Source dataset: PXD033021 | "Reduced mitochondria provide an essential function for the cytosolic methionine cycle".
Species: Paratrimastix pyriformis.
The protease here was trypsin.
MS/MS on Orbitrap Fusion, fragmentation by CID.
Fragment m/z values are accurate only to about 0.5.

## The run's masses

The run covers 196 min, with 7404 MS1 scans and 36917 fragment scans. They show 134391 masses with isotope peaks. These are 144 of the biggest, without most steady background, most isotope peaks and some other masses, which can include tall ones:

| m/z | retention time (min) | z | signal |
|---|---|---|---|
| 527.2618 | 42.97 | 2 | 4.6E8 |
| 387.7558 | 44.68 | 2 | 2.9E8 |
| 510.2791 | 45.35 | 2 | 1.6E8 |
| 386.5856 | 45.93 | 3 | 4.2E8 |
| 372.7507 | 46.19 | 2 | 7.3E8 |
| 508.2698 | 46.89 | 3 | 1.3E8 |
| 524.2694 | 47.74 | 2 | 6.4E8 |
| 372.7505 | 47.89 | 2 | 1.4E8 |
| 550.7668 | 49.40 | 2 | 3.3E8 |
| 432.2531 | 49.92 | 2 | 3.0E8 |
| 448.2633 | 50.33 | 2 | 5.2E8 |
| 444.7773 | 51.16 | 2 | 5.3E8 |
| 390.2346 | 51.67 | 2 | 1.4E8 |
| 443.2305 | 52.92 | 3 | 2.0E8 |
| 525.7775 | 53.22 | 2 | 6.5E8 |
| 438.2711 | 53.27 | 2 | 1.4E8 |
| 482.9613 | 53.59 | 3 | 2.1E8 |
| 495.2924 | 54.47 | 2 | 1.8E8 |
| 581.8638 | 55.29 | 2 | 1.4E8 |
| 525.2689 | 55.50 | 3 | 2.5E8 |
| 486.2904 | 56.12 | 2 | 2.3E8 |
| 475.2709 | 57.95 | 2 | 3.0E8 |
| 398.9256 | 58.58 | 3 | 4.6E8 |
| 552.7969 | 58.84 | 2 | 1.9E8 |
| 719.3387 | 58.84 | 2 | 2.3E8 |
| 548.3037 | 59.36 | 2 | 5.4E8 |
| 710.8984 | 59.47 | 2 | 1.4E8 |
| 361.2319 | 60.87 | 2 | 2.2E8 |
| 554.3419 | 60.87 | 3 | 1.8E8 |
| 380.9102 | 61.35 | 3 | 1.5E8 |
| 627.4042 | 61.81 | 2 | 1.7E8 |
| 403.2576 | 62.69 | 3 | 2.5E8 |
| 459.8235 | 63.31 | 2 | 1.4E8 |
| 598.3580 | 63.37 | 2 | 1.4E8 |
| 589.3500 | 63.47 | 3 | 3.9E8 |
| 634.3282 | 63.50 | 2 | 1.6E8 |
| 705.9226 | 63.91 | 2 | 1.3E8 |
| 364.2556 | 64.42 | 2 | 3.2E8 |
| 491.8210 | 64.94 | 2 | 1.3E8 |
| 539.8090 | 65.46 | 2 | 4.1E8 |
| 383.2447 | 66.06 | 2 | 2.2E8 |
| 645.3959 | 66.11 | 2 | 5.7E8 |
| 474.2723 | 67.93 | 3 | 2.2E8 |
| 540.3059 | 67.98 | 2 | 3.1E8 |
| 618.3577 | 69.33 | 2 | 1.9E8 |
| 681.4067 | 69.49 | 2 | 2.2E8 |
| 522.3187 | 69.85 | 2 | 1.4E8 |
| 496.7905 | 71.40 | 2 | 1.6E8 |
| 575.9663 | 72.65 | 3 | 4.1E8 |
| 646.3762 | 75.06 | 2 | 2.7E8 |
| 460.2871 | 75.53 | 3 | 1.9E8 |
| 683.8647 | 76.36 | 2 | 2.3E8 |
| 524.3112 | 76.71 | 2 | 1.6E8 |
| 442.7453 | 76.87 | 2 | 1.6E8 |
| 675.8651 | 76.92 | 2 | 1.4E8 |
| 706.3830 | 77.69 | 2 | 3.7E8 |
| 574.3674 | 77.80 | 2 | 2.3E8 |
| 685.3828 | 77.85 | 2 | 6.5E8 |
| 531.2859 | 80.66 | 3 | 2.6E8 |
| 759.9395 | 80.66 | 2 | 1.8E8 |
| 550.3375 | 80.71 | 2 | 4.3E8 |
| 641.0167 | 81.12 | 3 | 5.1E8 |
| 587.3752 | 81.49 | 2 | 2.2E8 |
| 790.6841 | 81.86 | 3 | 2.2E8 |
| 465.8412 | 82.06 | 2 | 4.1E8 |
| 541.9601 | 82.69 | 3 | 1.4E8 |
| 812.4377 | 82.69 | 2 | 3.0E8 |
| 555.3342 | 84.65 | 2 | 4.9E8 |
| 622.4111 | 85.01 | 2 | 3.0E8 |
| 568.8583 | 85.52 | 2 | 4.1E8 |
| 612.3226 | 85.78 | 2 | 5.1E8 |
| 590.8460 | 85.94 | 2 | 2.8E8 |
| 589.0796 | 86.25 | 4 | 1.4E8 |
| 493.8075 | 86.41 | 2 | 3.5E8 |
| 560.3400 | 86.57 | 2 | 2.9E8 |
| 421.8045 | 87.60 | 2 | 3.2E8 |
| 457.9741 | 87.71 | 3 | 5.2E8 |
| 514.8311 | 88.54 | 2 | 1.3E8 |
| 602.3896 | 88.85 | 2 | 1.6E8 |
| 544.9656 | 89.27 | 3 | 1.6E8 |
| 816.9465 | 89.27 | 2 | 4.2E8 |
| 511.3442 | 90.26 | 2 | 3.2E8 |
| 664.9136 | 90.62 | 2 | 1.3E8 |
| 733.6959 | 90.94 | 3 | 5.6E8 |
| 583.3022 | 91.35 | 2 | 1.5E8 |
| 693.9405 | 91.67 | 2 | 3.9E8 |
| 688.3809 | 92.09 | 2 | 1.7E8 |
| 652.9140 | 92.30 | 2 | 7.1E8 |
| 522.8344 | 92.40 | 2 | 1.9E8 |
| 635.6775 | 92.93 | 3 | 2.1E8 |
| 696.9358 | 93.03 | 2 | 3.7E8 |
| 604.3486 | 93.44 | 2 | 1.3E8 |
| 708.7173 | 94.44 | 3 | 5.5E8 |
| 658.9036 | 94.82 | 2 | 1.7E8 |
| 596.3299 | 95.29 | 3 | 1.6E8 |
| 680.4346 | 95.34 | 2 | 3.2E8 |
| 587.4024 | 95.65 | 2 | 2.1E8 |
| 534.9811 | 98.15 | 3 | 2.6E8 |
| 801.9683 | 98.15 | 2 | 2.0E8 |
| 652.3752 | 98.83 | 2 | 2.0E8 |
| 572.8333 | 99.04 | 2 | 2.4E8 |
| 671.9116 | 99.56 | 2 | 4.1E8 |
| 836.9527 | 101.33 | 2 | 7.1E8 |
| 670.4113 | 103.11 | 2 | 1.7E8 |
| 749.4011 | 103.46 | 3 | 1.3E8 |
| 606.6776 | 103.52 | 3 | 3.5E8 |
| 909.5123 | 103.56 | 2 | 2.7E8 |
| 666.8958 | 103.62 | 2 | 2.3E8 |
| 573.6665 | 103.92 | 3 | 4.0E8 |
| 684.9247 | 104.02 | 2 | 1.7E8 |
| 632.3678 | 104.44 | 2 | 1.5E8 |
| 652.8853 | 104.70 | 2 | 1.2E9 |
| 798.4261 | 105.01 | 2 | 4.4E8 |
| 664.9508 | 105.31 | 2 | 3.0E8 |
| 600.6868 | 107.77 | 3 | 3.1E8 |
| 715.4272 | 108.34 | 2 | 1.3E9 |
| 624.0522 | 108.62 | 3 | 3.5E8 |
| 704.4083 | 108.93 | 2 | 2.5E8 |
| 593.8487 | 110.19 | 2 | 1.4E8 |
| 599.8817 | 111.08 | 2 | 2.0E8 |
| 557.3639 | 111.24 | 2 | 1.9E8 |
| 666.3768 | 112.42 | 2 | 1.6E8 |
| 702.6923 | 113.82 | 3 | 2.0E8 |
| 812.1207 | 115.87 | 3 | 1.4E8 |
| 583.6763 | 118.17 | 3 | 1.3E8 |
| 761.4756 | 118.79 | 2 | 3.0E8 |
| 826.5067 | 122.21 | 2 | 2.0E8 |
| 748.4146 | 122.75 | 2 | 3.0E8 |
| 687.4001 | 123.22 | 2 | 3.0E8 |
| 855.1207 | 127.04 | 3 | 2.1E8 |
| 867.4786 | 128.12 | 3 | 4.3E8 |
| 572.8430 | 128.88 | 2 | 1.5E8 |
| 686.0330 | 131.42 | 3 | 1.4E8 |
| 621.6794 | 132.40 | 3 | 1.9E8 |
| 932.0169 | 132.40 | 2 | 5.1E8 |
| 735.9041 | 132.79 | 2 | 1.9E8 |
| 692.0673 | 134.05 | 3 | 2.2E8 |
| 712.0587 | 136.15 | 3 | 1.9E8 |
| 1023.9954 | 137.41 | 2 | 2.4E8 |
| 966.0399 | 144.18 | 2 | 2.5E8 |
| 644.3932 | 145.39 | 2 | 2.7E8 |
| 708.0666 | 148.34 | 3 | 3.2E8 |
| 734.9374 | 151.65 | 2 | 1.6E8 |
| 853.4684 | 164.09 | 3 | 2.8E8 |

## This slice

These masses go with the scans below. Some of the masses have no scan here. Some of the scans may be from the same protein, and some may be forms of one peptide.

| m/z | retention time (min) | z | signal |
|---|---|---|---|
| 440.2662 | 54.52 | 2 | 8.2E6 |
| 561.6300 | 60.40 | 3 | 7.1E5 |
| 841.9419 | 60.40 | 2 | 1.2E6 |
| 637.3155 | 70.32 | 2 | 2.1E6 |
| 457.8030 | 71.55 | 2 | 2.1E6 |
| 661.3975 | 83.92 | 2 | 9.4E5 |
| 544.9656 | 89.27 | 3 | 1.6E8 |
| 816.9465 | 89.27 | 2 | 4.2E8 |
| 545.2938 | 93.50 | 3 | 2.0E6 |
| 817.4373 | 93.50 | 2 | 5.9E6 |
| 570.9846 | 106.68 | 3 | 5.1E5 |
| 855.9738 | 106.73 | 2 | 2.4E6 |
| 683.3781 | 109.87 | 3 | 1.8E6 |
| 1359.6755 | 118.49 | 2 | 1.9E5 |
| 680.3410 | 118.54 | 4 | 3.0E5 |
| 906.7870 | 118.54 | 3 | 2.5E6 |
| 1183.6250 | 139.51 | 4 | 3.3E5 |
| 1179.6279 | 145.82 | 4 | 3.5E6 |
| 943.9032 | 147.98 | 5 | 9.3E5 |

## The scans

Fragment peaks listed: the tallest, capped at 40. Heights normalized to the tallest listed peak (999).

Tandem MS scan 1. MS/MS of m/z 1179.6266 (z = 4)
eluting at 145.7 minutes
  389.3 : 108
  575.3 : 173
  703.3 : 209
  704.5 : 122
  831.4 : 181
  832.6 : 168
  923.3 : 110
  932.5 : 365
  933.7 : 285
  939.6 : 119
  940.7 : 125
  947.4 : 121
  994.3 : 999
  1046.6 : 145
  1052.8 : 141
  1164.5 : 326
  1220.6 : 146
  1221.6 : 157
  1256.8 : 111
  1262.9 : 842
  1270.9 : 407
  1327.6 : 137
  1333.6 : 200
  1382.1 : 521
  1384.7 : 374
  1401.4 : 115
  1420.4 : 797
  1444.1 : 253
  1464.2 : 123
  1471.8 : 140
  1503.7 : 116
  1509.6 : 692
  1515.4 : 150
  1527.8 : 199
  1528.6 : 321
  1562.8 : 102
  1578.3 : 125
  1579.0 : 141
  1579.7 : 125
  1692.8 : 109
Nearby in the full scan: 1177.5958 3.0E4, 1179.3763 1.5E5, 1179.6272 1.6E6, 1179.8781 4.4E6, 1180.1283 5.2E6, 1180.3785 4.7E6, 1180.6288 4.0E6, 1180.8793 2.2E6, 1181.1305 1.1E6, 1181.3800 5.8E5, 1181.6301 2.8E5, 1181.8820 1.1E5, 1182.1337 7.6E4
What each peak is: {"389.3": "y3 +TIR", "575.3": "y5 +GE", "703.3": "y6 +Q", "831.4": "y7 +Q", "932.5": "y8 +T", "1333.6": "y11 +C(cam)QL", "939.6": "b7", "1220.6": "b19²⁺", "1527.8": "b25²⁺", "1578.3": "b26²⁺ +T"}
Sequences that fit:
- (tmt)-APILITTPM(ox)VQSMK(tmt)PGSVIVDLASETGGNC(cam)QLTQQGETIR: 45%
- (tmt)-APILITTPMVQSM(ox)K(tmt)PGSVIVDLASETGGNC(cam)QLTQQGETIR: 40%
Protein: NAD(P) transhydrogenase, mitochondrial (PAPYR_8461, B0F474)

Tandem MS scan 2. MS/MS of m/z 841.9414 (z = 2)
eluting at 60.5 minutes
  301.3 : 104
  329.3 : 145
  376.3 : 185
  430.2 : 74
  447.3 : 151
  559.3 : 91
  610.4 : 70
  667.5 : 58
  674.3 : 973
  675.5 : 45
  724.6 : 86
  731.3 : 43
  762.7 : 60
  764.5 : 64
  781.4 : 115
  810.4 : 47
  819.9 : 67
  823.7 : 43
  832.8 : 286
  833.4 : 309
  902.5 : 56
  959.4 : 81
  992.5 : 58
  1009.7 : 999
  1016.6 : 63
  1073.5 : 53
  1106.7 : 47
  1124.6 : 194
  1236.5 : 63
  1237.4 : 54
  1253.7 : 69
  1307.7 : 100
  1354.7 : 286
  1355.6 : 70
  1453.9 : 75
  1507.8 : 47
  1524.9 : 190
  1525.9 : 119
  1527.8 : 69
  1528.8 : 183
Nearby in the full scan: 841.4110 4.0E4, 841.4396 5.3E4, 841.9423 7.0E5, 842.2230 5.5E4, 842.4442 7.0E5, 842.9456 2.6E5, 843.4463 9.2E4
What each peak is: {"376.3": "y1 +K(tmt)", "447.3": "y2 +A", "610.4": "y3 +Y", "667.5": "y4 +G", "724.6": "y5 +G", "781.4": "y6 +G", "1009.7": "y9 +GNG", "1124.6": "y10 +D", "1253.7": "y11 +E", "1354.7": "y12 +T", "329.3": "b1 +(tmt)-V", "559.3": "b3 +TE", "674.3": "b4 +D", "731.3": "b5 +G", "902.5": "b7 +NG", "959.4": "b8 +G", "1016.6": "b9 +G", "1073.5": "b10 +G", "1307.7": "b12 +YA", "764.5": "y6-NH3", "992.5": "y9-NH3", "1106.7": "y10-H2O", "301.3": "a1", "833.4": "precursor-H2O²⁺", "675.5": "b4 M+1", "1355.6": "y12 M+1"}
Sequences that fit:
- (tmt)-VTEDGNGGGGYAK(tmt): 99%
Protein: NAD(P) transhydrogenase, mitochondrial (PAPYR_8461, B0F474)

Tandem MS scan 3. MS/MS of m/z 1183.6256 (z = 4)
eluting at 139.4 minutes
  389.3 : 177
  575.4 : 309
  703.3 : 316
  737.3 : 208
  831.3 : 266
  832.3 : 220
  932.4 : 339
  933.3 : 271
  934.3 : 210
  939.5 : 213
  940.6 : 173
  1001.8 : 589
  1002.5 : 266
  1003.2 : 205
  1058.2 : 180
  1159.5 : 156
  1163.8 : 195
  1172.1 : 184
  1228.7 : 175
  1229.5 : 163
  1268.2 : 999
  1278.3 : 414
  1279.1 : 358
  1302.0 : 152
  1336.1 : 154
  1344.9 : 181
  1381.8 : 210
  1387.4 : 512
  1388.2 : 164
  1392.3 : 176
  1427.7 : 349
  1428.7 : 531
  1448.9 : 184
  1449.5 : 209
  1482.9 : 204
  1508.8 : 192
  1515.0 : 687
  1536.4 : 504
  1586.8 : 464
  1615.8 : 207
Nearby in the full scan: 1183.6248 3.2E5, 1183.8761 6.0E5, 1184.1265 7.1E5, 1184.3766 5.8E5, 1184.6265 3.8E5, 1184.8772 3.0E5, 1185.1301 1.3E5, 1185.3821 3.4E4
What each peak is: {"389.3": "y3 +TIR", "575.4": "y5 +GE", "703.3": "y6 +Q", "831.3": "y7 +Q", "932.4": "y8 +T", "737.3": "b5", "939.5": "b7 +TT", "1001.8": "b14²⁺", "1172.1": "b18²⁺", "1228.7": "b19²⁺ +I", "1427.7": "b23²⁺"}
Sequences that fit:
- (tmt)-APILITTPM(ox)VQSM(ox)K(tmt)PGSVIVDLASETGGNC(cam)QLTQQGETIR: 90%
Protein: NAD(P) transhydrogenase, mitochondrial (PAPYR_8461, B0F474)

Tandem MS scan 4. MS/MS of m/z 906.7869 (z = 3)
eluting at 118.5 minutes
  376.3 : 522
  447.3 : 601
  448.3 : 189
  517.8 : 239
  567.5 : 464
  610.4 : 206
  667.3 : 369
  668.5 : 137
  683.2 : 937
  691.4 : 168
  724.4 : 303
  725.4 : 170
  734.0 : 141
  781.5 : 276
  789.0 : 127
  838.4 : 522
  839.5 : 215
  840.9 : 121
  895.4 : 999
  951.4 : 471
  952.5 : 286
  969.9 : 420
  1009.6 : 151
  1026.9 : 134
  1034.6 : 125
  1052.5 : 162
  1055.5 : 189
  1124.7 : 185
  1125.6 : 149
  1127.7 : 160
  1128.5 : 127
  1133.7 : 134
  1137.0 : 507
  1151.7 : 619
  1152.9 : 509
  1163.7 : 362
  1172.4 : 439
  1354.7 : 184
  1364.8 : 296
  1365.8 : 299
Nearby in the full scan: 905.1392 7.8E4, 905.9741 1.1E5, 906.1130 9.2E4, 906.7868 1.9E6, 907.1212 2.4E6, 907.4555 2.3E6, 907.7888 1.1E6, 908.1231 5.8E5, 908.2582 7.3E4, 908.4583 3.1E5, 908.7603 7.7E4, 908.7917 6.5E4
Compared with scan 2, the neutral mass is about 1035.47 Da heavier. Recurring here: that scan's y2, y3, y4, y5, y6, y9, y10 and y12. Shifted by that mass: scan 2's b1 to 1364.8 (b11 here).
What each peak is: {"376.3": "y1 +K(tmt)", "447.3": "y2 +A", "610.4": "y3 +Y", "667.3": "y4 +G", "724.4": "y5 +G", "781.5": "y6 +G", "952.5": "y8 +NG", "1009.6": "y9 +G", "1124.7": "y10 +D", "1354.7": "y12 +TE", "691.4": "b5", "951.4": "b7 +FL", "1052.5": "b8 +T", "1151.7": "b9 +V", "1364.8": "b11 +NV", "683.2": "b11²⁺", "969.9": "b17²⁺", "1026.9": "b19²⁺ +GG", "1137.0": "b21²⁺ +GY", "1172.4": "b22²⁺ +A", "1034.6": "b8-H2O", "1133.7": "b9-H2O", "789.0": "b13-H2O²⁺", "838.4": "b6 or y7", "1127.7": "b21-H2O²⁺ or y21-NH3²⁺", "668.5": "y4 M+1", "725.4": "y5 M+1", "1125.6": "y10 M+1", "1152.9": "b9 M+1", "1365.8": "b11 M+1"}
Sequences that fit:
- (tmt)-SMGGEFLTVNVTEDGNGGGGYAK(tmt): 99%
Protein: NAD(P) transhydrogenase, mitochondrial (PAPYR_8461, B0F474)

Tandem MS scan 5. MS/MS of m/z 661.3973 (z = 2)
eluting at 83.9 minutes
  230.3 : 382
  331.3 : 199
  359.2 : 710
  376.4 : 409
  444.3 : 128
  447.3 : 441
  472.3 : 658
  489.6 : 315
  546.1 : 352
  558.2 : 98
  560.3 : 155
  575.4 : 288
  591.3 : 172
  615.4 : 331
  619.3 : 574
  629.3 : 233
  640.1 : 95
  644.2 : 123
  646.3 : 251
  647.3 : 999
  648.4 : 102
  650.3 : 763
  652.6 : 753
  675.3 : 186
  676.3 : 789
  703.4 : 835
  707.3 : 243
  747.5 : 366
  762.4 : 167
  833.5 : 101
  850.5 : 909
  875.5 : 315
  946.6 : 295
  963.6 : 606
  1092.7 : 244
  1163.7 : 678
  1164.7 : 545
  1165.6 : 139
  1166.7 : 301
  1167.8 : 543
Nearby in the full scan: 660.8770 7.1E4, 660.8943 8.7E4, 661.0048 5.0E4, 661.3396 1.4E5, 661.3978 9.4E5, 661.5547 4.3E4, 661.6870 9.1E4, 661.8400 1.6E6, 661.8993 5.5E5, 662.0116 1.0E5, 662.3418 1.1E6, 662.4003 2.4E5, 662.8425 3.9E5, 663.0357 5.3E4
What each peak is: {"376.4": "y1 +K(tmt)", "447.3": "y2 +A", "575.4": "y3 +Q", "646.3": "y4 +A", "703.4": "y5 +G", "850.5": "y6 +F", "963.6": "y7 +L", "359.2": "b1 +(tmt)-E", "472.3": "b2 +L", "619.3": "b3 +F", "676.3": "b4 +G", "747.5": "b5 +A", "875.5": "b6 +Q", "629.3": "y4-NH3", "833.5": "y6-NH3", "331.3": "a1", "444.3": "a2", "591.3": "a3", "946.6": "b7 or y7-NH3", "652.6": "precursor-H2O²⁺"}
Sequences that fit:
- (tmt)-ELFGAQAK(tmt): 99%
Protein: NAD(P) transhydrogenase, mitochondrial (PAPYR_8461, B0F474)

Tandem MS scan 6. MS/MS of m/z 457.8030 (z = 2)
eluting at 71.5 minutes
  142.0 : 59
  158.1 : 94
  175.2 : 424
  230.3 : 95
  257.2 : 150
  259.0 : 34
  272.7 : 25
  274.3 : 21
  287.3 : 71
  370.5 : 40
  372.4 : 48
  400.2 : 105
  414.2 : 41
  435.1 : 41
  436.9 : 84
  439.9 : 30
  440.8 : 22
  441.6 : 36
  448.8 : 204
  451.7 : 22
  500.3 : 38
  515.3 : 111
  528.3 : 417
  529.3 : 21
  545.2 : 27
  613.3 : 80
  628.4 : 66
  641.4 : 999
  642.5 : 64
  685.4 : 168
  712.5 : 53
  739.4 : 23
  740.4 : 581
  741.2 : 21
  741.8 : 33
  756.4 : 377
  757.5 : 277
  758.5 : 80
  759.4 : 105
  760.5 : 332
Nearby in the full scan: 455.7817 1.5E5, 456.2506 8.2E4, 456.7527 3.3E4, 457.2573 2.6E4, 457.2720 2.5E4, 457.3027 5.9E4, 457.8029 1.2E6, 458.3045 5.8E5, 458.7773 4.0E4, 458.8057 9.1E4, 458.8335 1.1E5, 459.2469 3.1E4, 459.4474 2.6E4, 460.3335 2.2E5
What each peak is: {"175.2": "y1 +R", "274.3": "y2 +V", "515.3": "y5 +GAI", "628.4": "y6 +L", "287.3": "b1 +(tmt)-G", "400.2": "b2 +L", "528.3": "b4 +GA", "641.4": "b5 +I", "740.4": "b6 +V", "158.1": "y1-NH3", "257.2": "y2-NH3", "372.4": "a2", "500.3": "a4", "712.5": "a6", "448.8": "precursor-H2O²⁺", "529.3": "b4 M+1", "642.5": "b5 M+1", "741.2": "b6 M+1"}
Sequences that fit:
- (tmt)-GLGAIVR: 75%
Protein: NAD(P) transhydrogenase, mitochondrial (PAPYR_8461, B0F474), if the peptide is right

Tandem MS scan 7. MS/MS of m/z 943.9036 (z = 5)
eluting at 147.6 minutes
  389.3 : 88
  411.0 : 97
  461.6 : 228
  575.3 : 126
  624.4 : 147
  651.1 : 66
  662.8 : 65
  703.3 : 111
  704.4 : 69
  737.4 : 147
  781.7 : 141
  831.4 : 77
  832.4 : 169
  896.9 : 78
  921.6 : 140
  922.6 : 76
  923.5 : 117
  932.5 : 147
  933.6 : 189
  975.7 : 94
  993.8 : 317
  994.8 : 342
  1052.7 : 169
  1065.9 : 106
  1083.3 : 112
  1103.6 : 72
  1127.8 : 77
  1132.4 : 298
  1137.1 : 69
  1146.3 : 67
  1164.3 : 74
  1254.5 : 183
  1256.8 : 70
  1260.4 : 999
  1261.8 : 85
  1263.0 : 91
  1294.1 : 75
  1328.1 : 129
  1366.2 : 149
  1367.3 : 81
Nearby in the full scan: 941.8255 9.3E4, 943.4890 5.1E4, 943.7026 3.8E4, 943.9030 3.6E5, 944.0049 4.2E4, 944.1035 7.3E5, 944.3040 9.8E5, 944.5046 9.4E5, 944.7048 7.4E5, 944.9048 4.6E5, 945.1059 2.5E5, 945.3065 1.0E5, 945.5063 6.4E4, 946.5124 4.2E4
What each peak is: {"389.3": "y3 +TIR", "575.3": "y5 +GE", "703.3": "y6 +Q", "831.4": "y7 +Q", "932.5": "y8 +T", "781.7": "y14²⁺", "832.4": "y15²⁺ +T", "896.9": "y16²⁺ +E", "624.4": "b4", "737.4": "b5 +I", "993.8": "b14²⁺", "921.6": "b7-H2O", "922.6": "b7-H2O M+1"}
Sequences that fit:
- (tmt)-APILITTPM(ox)VQSMK(tmt)PGSVIVDLASETGGNC(cam)QLTQQGETIR: 50%
- (tmt)-APILITTPMVQSM(ox)K(tmt)PGSVIVDLASETGGNC(cam)QLTQQGETIR: 40%
Protein: NAD(P) transhydrogenase, mitochondrial (PAPYR_8461, B0F474)

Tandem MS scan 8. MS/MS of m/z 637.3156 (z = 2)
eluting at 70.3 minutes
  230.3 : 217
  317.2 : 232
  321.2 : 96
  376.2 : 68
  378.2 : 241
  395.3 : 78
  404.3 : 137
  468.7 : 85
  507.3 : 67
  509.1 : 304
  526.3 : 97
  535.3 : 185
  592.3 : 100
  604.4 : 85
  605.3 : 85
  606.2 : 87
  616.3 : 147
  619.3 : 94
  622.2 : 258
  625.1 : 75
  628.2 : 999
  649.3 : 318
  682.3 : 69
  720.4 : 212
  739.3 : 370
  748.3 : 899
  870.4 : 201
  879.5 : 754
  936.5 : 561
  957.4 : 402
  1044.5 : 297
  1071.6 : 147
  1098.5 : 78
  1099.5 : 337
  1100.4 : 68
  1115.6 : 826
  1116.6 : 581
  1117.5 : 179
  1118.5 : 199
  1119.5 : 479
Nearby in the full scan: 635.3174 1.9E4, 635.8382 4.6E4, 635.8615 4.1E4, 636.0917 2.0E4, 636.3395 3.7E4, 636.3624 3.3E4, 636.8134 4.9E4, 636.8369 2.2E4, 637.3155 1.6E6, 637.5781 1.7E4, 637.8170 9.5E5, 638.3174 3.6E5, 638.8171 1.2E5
What each peak is: {"395.3": "y3 +GYR", "526.3": "y4 +M", "682.3": "y6 +GV", "739.3": "y7 +G", "870.4": "y8 +M", "957.4": "y9 +S", "317.2": "b1 +(tmt)-S", "404.3": "b2 +S", "535.3": "b3 +M", "592.3": "b4 +G", "649.3": "b5 +G", "748.3": "b6 +V", "879.5": "b7 +M", "936.5": "b8 +G", "1099.5": "b9 +Y", "321.2": "y2-NH3", "378.2": "y3-NH3", "376.2": "a2", "507.3": "a3", "720.4": "a6", "628.2": "precursor-H2O²⁺", "1100.4": "b9 M+1"}
Sequences that fit:
- (tmt)-SSMGGVMGYR: 99%
Protein: NAD(P) transhydrogenase, mitochondrial (PAPYR_8461, B0F474)

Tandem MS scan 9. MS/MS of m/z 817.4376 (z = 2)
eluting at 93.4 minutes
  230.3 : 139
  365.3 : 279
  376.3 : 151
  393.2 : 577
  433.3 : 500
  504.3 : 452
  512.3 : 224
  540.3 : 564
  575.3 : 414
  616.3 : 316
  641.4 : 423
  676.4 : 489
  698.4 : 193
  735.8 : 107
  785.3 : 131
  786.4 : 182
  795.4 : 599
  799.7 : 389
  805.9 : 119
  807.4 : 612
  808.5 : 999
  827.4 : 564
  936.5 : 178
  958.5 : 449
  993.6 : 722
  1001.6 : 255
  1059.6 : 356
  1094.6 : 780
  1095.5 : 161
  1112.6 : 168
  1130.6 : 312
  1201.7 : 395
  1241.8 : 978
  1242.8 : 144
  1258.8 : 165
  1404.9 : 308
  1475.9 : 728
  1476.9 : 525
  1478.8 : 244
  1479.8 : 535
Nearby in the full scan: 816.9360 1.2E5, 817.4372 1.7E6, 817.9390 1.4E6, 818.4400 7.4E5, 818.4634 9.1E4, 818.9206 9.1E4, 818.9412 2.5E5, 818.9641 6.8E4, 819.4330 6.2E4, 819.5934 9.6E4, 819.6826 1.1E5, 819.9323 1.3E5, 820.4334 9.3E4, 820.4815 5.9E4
What each peak is: {"376.3": "y1 +K(tmt)", "433.3": "y2 +G", "504.3": "y3 +A", "575.3": "y4 +A", "676.4": "y5 +T", "807.4": "y6 +M", "936.5": "y7 +Q(deam)", "993.6": "y8 +G", "1094.6": "y9 +T", "1241.8": "y10 +F", "393.2": "b1 +(tmt)-Y", "540.3": "b2 +F", "641.4": "b3 +T", "698.4": "b4 +G", "827.4": "b5 +Q(deam)", "958.5": "b6 +M", "1059.6": "b7 +T", "1130.6": "b8 +A", "1201.7": "b9 +A", "1258.8": "b10 +G", "1112.6": "b8-H2O", "365.3": "a1", "512.3": "a2", "808.5": "precursor-H2O²⁺", "1095.5": "y9 M+1", "1242.8": "y10 M+1"}
Sequences that fit:
- (tmt)-YFTGQ(deam)MTAAGK(tmt): 99%
Protein: NAD(P) transhydrogenase, mitochondrial (PAPYR_8461, B0F474)

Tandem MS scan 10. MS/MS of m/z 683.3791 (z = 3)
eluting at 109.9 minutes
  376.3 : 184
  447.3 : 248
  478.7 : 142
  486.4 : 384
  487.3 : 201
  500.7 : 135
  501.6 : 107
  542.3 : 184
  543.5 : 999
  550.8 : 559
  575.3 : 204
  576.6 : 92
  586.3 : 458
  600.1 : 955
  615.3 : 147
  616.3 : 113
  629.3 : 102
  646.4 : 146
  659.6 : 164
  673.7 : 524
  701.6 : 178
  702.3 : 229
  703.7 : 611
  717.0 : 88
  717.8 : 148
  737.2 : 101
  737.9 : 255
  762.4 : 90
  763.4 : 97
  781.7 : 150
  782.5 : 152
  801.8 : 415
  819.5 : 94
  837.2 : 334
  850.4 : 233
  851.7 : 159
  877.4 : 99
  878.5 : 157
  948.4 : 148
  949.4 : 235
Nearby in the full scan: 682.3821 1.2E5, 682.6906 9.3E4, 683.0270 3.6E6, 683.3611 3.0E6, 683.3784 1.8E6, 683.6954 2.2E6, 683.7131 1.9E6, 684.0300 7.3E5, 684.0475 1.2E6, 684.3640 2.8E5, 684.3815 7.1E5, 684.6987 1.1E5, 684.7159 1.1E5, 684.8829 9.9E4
Relative to scan 5, the neutral mass is about 726.34 Da heavier. The peaks in common include scan 5's y1, y2, y3, y4, y5 and y6.
What each peak is: {"376.3": "y1 +K(tmt)", "447.3": "y2 +A", "575.3": "y3 +Q", "646.4": "y4 +A", "703.7": "y5 +G", "850.4": "y6 +F", "615.3": "y9²⁺ +HEL", "819.5": "b5", "478.7": "b6²⁺ +H", "543.5": "b7²⁺ +E", "600.1": "b8²⁺ +L", "673.7": "b9²⁺ +F", "702.3": "b10²⁺ +G", "801.8": "b12²⁺ +AQ", "837.2": "b13²⁺ +A", "629.3": "y4-NH3"}
Sequences that fit:
- (tmt)-FIEAEHELFGAQAK(tmt): 99%
Protein: NAD(P) transhydrogenase, mitochondrial (PAPYR_8461, B0F474)

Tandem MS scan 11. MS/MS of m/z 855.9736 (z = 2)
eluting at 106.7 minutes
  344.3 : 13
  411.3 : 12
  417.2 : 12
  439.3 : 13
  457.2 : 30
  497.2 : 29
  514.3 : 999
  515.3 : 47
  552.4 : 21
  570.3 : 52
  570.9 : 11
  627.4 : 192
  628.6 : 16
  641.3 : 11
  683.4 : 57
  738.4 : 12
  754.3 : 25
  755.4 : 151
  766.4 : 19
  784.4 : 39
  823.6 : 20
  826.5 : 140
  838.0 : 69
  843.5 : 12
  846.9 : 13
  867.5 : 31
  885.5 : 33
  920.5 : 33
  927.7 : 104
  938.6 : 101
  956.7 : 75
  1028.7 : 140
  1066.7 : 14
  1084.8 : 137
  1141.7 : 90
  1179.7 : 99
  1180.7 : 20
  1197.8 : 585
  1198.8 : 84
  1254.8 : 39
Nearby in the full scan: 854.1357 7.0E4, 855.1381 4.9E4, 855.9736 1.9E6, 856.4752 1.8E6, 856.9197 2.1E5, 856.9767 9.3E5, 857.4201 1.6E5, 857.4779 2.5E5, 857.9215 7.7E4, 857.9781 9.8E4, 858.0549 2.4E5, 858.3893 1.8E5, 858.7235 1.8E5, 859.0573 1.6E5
What each peak is: {"417.2": "y3 +NQR", "514.3": "y4 +P", "627.4": "y5 +I", "755.4": "y6 +Q", "826.5": "y7 +A", "927.7": "y8 +T", "1028.7": "y9 +T", "1141.7": "y10 +I", "1254.8": "y11 +I", "457.2": "b4", "570.3": "b5 +I", "683.4": "b6 +I", "784.4": "b7 +T", "885.5": "b8 +T", "956.7": "b9 +A", "1084.8": "b10 +Q", "1197.8": "b11 +I", "497.2": "y4-NH3", "439.3": "b4-H2O", "552.4": "b5-H2O", "867.5": "b8-H2O", "938.6": "b9-H2O", "1179.7": "b11-H2O", "515.3": "y4 M+1", "628.6": "y5 M+1", "1198.8": "b11 M+1"}
Sequences that fit:
- EVDIIITTAQIPNQR: 99%
Protein: NAD(P) transhydrogenase, mitochondrial (PAPYR_8461, B0F474)

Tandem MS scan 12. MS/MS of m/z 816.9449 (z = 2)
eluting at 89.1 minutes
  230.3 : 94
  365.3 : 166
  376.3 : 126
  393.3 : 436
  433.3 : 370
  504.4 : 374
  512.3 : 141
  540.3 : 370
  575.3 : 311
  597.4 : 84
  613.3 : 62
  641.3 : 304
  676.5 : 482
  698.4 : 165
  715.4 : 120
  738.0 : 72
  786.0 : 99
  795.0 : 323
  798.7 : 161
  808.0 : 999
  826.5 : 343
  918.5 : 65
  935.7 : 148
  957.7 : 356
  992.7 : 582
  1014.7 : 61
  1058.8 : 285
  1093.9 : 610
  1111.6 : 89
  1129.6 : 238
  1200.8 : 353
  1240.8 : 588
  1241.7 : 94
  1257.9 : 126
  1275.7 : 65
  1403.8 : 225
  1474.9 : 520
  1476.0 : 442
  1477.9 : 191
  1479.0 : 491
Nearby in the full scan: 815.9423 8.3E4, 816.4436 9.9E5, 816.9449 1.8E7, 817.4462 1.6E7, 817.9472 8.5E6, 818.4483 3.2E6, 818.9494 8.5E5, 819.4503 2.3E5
Relative to scan 9, this peptide measures about 0.99 Da lighter. Shared peaks include scan 9's b2, b3, b4, y1, y2, y3, y4 and y5.
What each peak is: {"376.3": "y1 +K(tmt)", "433.3": "y2 +G", "504.4": "y3 +A", "575.3": "y4 +A", "676.5": "y5 +T", "935.7": "y7 +QM", "992.7": "y8 +G", "1093.9": "y9 +T", "1240.8": "y10 +F", "393.3": "b1 +(tmt)-Y", "540.3": "b2 +F", "641.3": "b3 +T", "698.4": "b4 +G", "826.5": "b5 +Q", "957.7": "b6 +M", "1058.8": "b7 +T", "1129.6": "b8 +A", "1200.8": "b9 +A", "1257.9": "b10 +G", "918.5": "y7-NH3", "1111.6": "b8-H2O", "365.3": "a1", "512.3": "a2", "613.3": "a3", "808.0": "precursor-H2O²⁺", "1241.7": "y10 M+1"}
Sequences that fit:
- (tmt)-YFTGQMTAAGK(tmt): 99%
Protein: NAD(P) transhydrogenase, mitochondrial (PAPYR_8461, B0F474)

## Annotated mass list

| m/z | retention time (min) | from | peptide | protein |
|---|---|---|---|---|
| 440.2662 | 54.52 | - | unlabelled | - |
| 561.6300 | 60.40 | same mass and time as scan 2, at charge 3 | (tmt)-VTEDGNGGGGYAK(tmt) | NAD(P) transhydrogenase, mitochondrial (B0F474) |
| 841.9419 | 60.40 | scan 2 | (tmt)-VTEDGNGGGGYAK(tmt) | NAD(P) transhydrogenase, mitochondrial (B0F474) |
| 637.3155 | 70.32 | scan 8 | (tmt)-SSMGGVMGYR | NAD(P) transhydrogenase, mitochondrial (B0F474) |
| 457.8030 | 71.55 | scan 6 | (tmt)-GLGAIVR (uncertain) | NAD(P) transhydrogenase, mitochondrial (B0F474), if the peptide is right |
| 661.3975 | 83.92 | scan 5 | (tmt)-ELFGAQAK(tmt) | NAD(P) transhydrogenase, mitochondrial (B0F474) |
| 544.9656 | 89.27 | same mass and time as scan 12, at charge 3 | (tmt)-YFTGQMTAAGK(tmt) | NAD(P) transhydrogenase, mitochondrial (B0F474) |
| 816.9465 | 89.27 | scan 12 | (tmt)-YFTGQMTAAGK(tmt) | NAD(P) transhydrogenase, mitochondrial (B0F474) |
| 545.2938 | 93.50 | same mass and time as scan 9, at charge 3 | (tmt)-YFTGQ(deam)MTAAGK(tmt) | NAD(P) transhydrogenase, mitochondrial (B0F474) |
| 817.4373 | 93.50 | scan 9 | (tmt)-YFTGQ(deam)MTAAGK(tmt) | NAD(P) transhydrogenase, mitochondrial (B0F474) |
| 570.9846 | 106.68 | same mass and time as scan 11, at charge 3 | EVDIIITTAQIPNQR | NAD(P) transhydrogenase, mitochondrial (B0F474) |
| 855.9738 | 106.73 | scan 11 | EVDIIITTAQIPNQR | NAD(P) transhydrogenase, mitochondrial (B0F474) |
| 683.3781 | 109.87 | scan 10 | (tmt)-FIEAEHELFGAQAK(tmt) | NAD(P) transhydrogenase, mitochondrial (B0F474) |
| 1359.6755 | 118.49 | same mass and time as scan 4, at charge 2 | (tmt)-SMGGEFLTVNVTEDGNGGGGYAK(tmt) | NAD(P) transhydrogenase, mitochondrial (B0F474) |
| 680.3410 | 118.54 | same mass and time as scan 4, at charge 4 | (tmt)-SMGGEFLTVNVTEDGNGGGGYAK(tmt) | NAD(P) transhydrogenase, mitochondrial (B0F474) |
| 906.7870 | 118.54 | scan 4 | (tmt)-SMGGEFLTVNVTEDGNGGGGYAK(tmt) | NAD(P) transhydrogenase, mitochondrial (B0F474) |
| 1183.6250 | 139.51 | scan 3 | (tmt)-APILITTPM(ox)VQSM(ox)K(tmt)PGSVIVDLASETGGNC(cam)QLTQQGETIR | NAD(P) transhydrogenase, mitochondrial (B0F474) |
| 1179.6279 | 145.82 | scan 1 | (tmt)-APILITTPM(ox)VQSMK(tmt)PGSVIVDLASETGGNC(cam)QLTQQGETIR (site uncertain) | NAD(P) transhydrogenase, mitochondrial (B0F474) |
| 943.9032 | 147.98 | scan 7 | (tmt)-APILITTPM(ox)VQSMK(tmt)PGSVIVDLASETGGNC(cam)QLTQQGETIR (site uncertain) | NAD(P) transhydrogenase, mitochondrial (B0F474) |

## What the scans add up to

- Scans 1, 2, 3, 4, 5, 7, 8, 9, 10, 11 and 12: 8 peptides of NAD(P) transhydrogenase, mitochondrial (PAPYR_8461, B0F474). These scans cover residues 672-681, 693-703, 747-769 and 775-843 of its 1151 residues. Scan 6 may belong here too.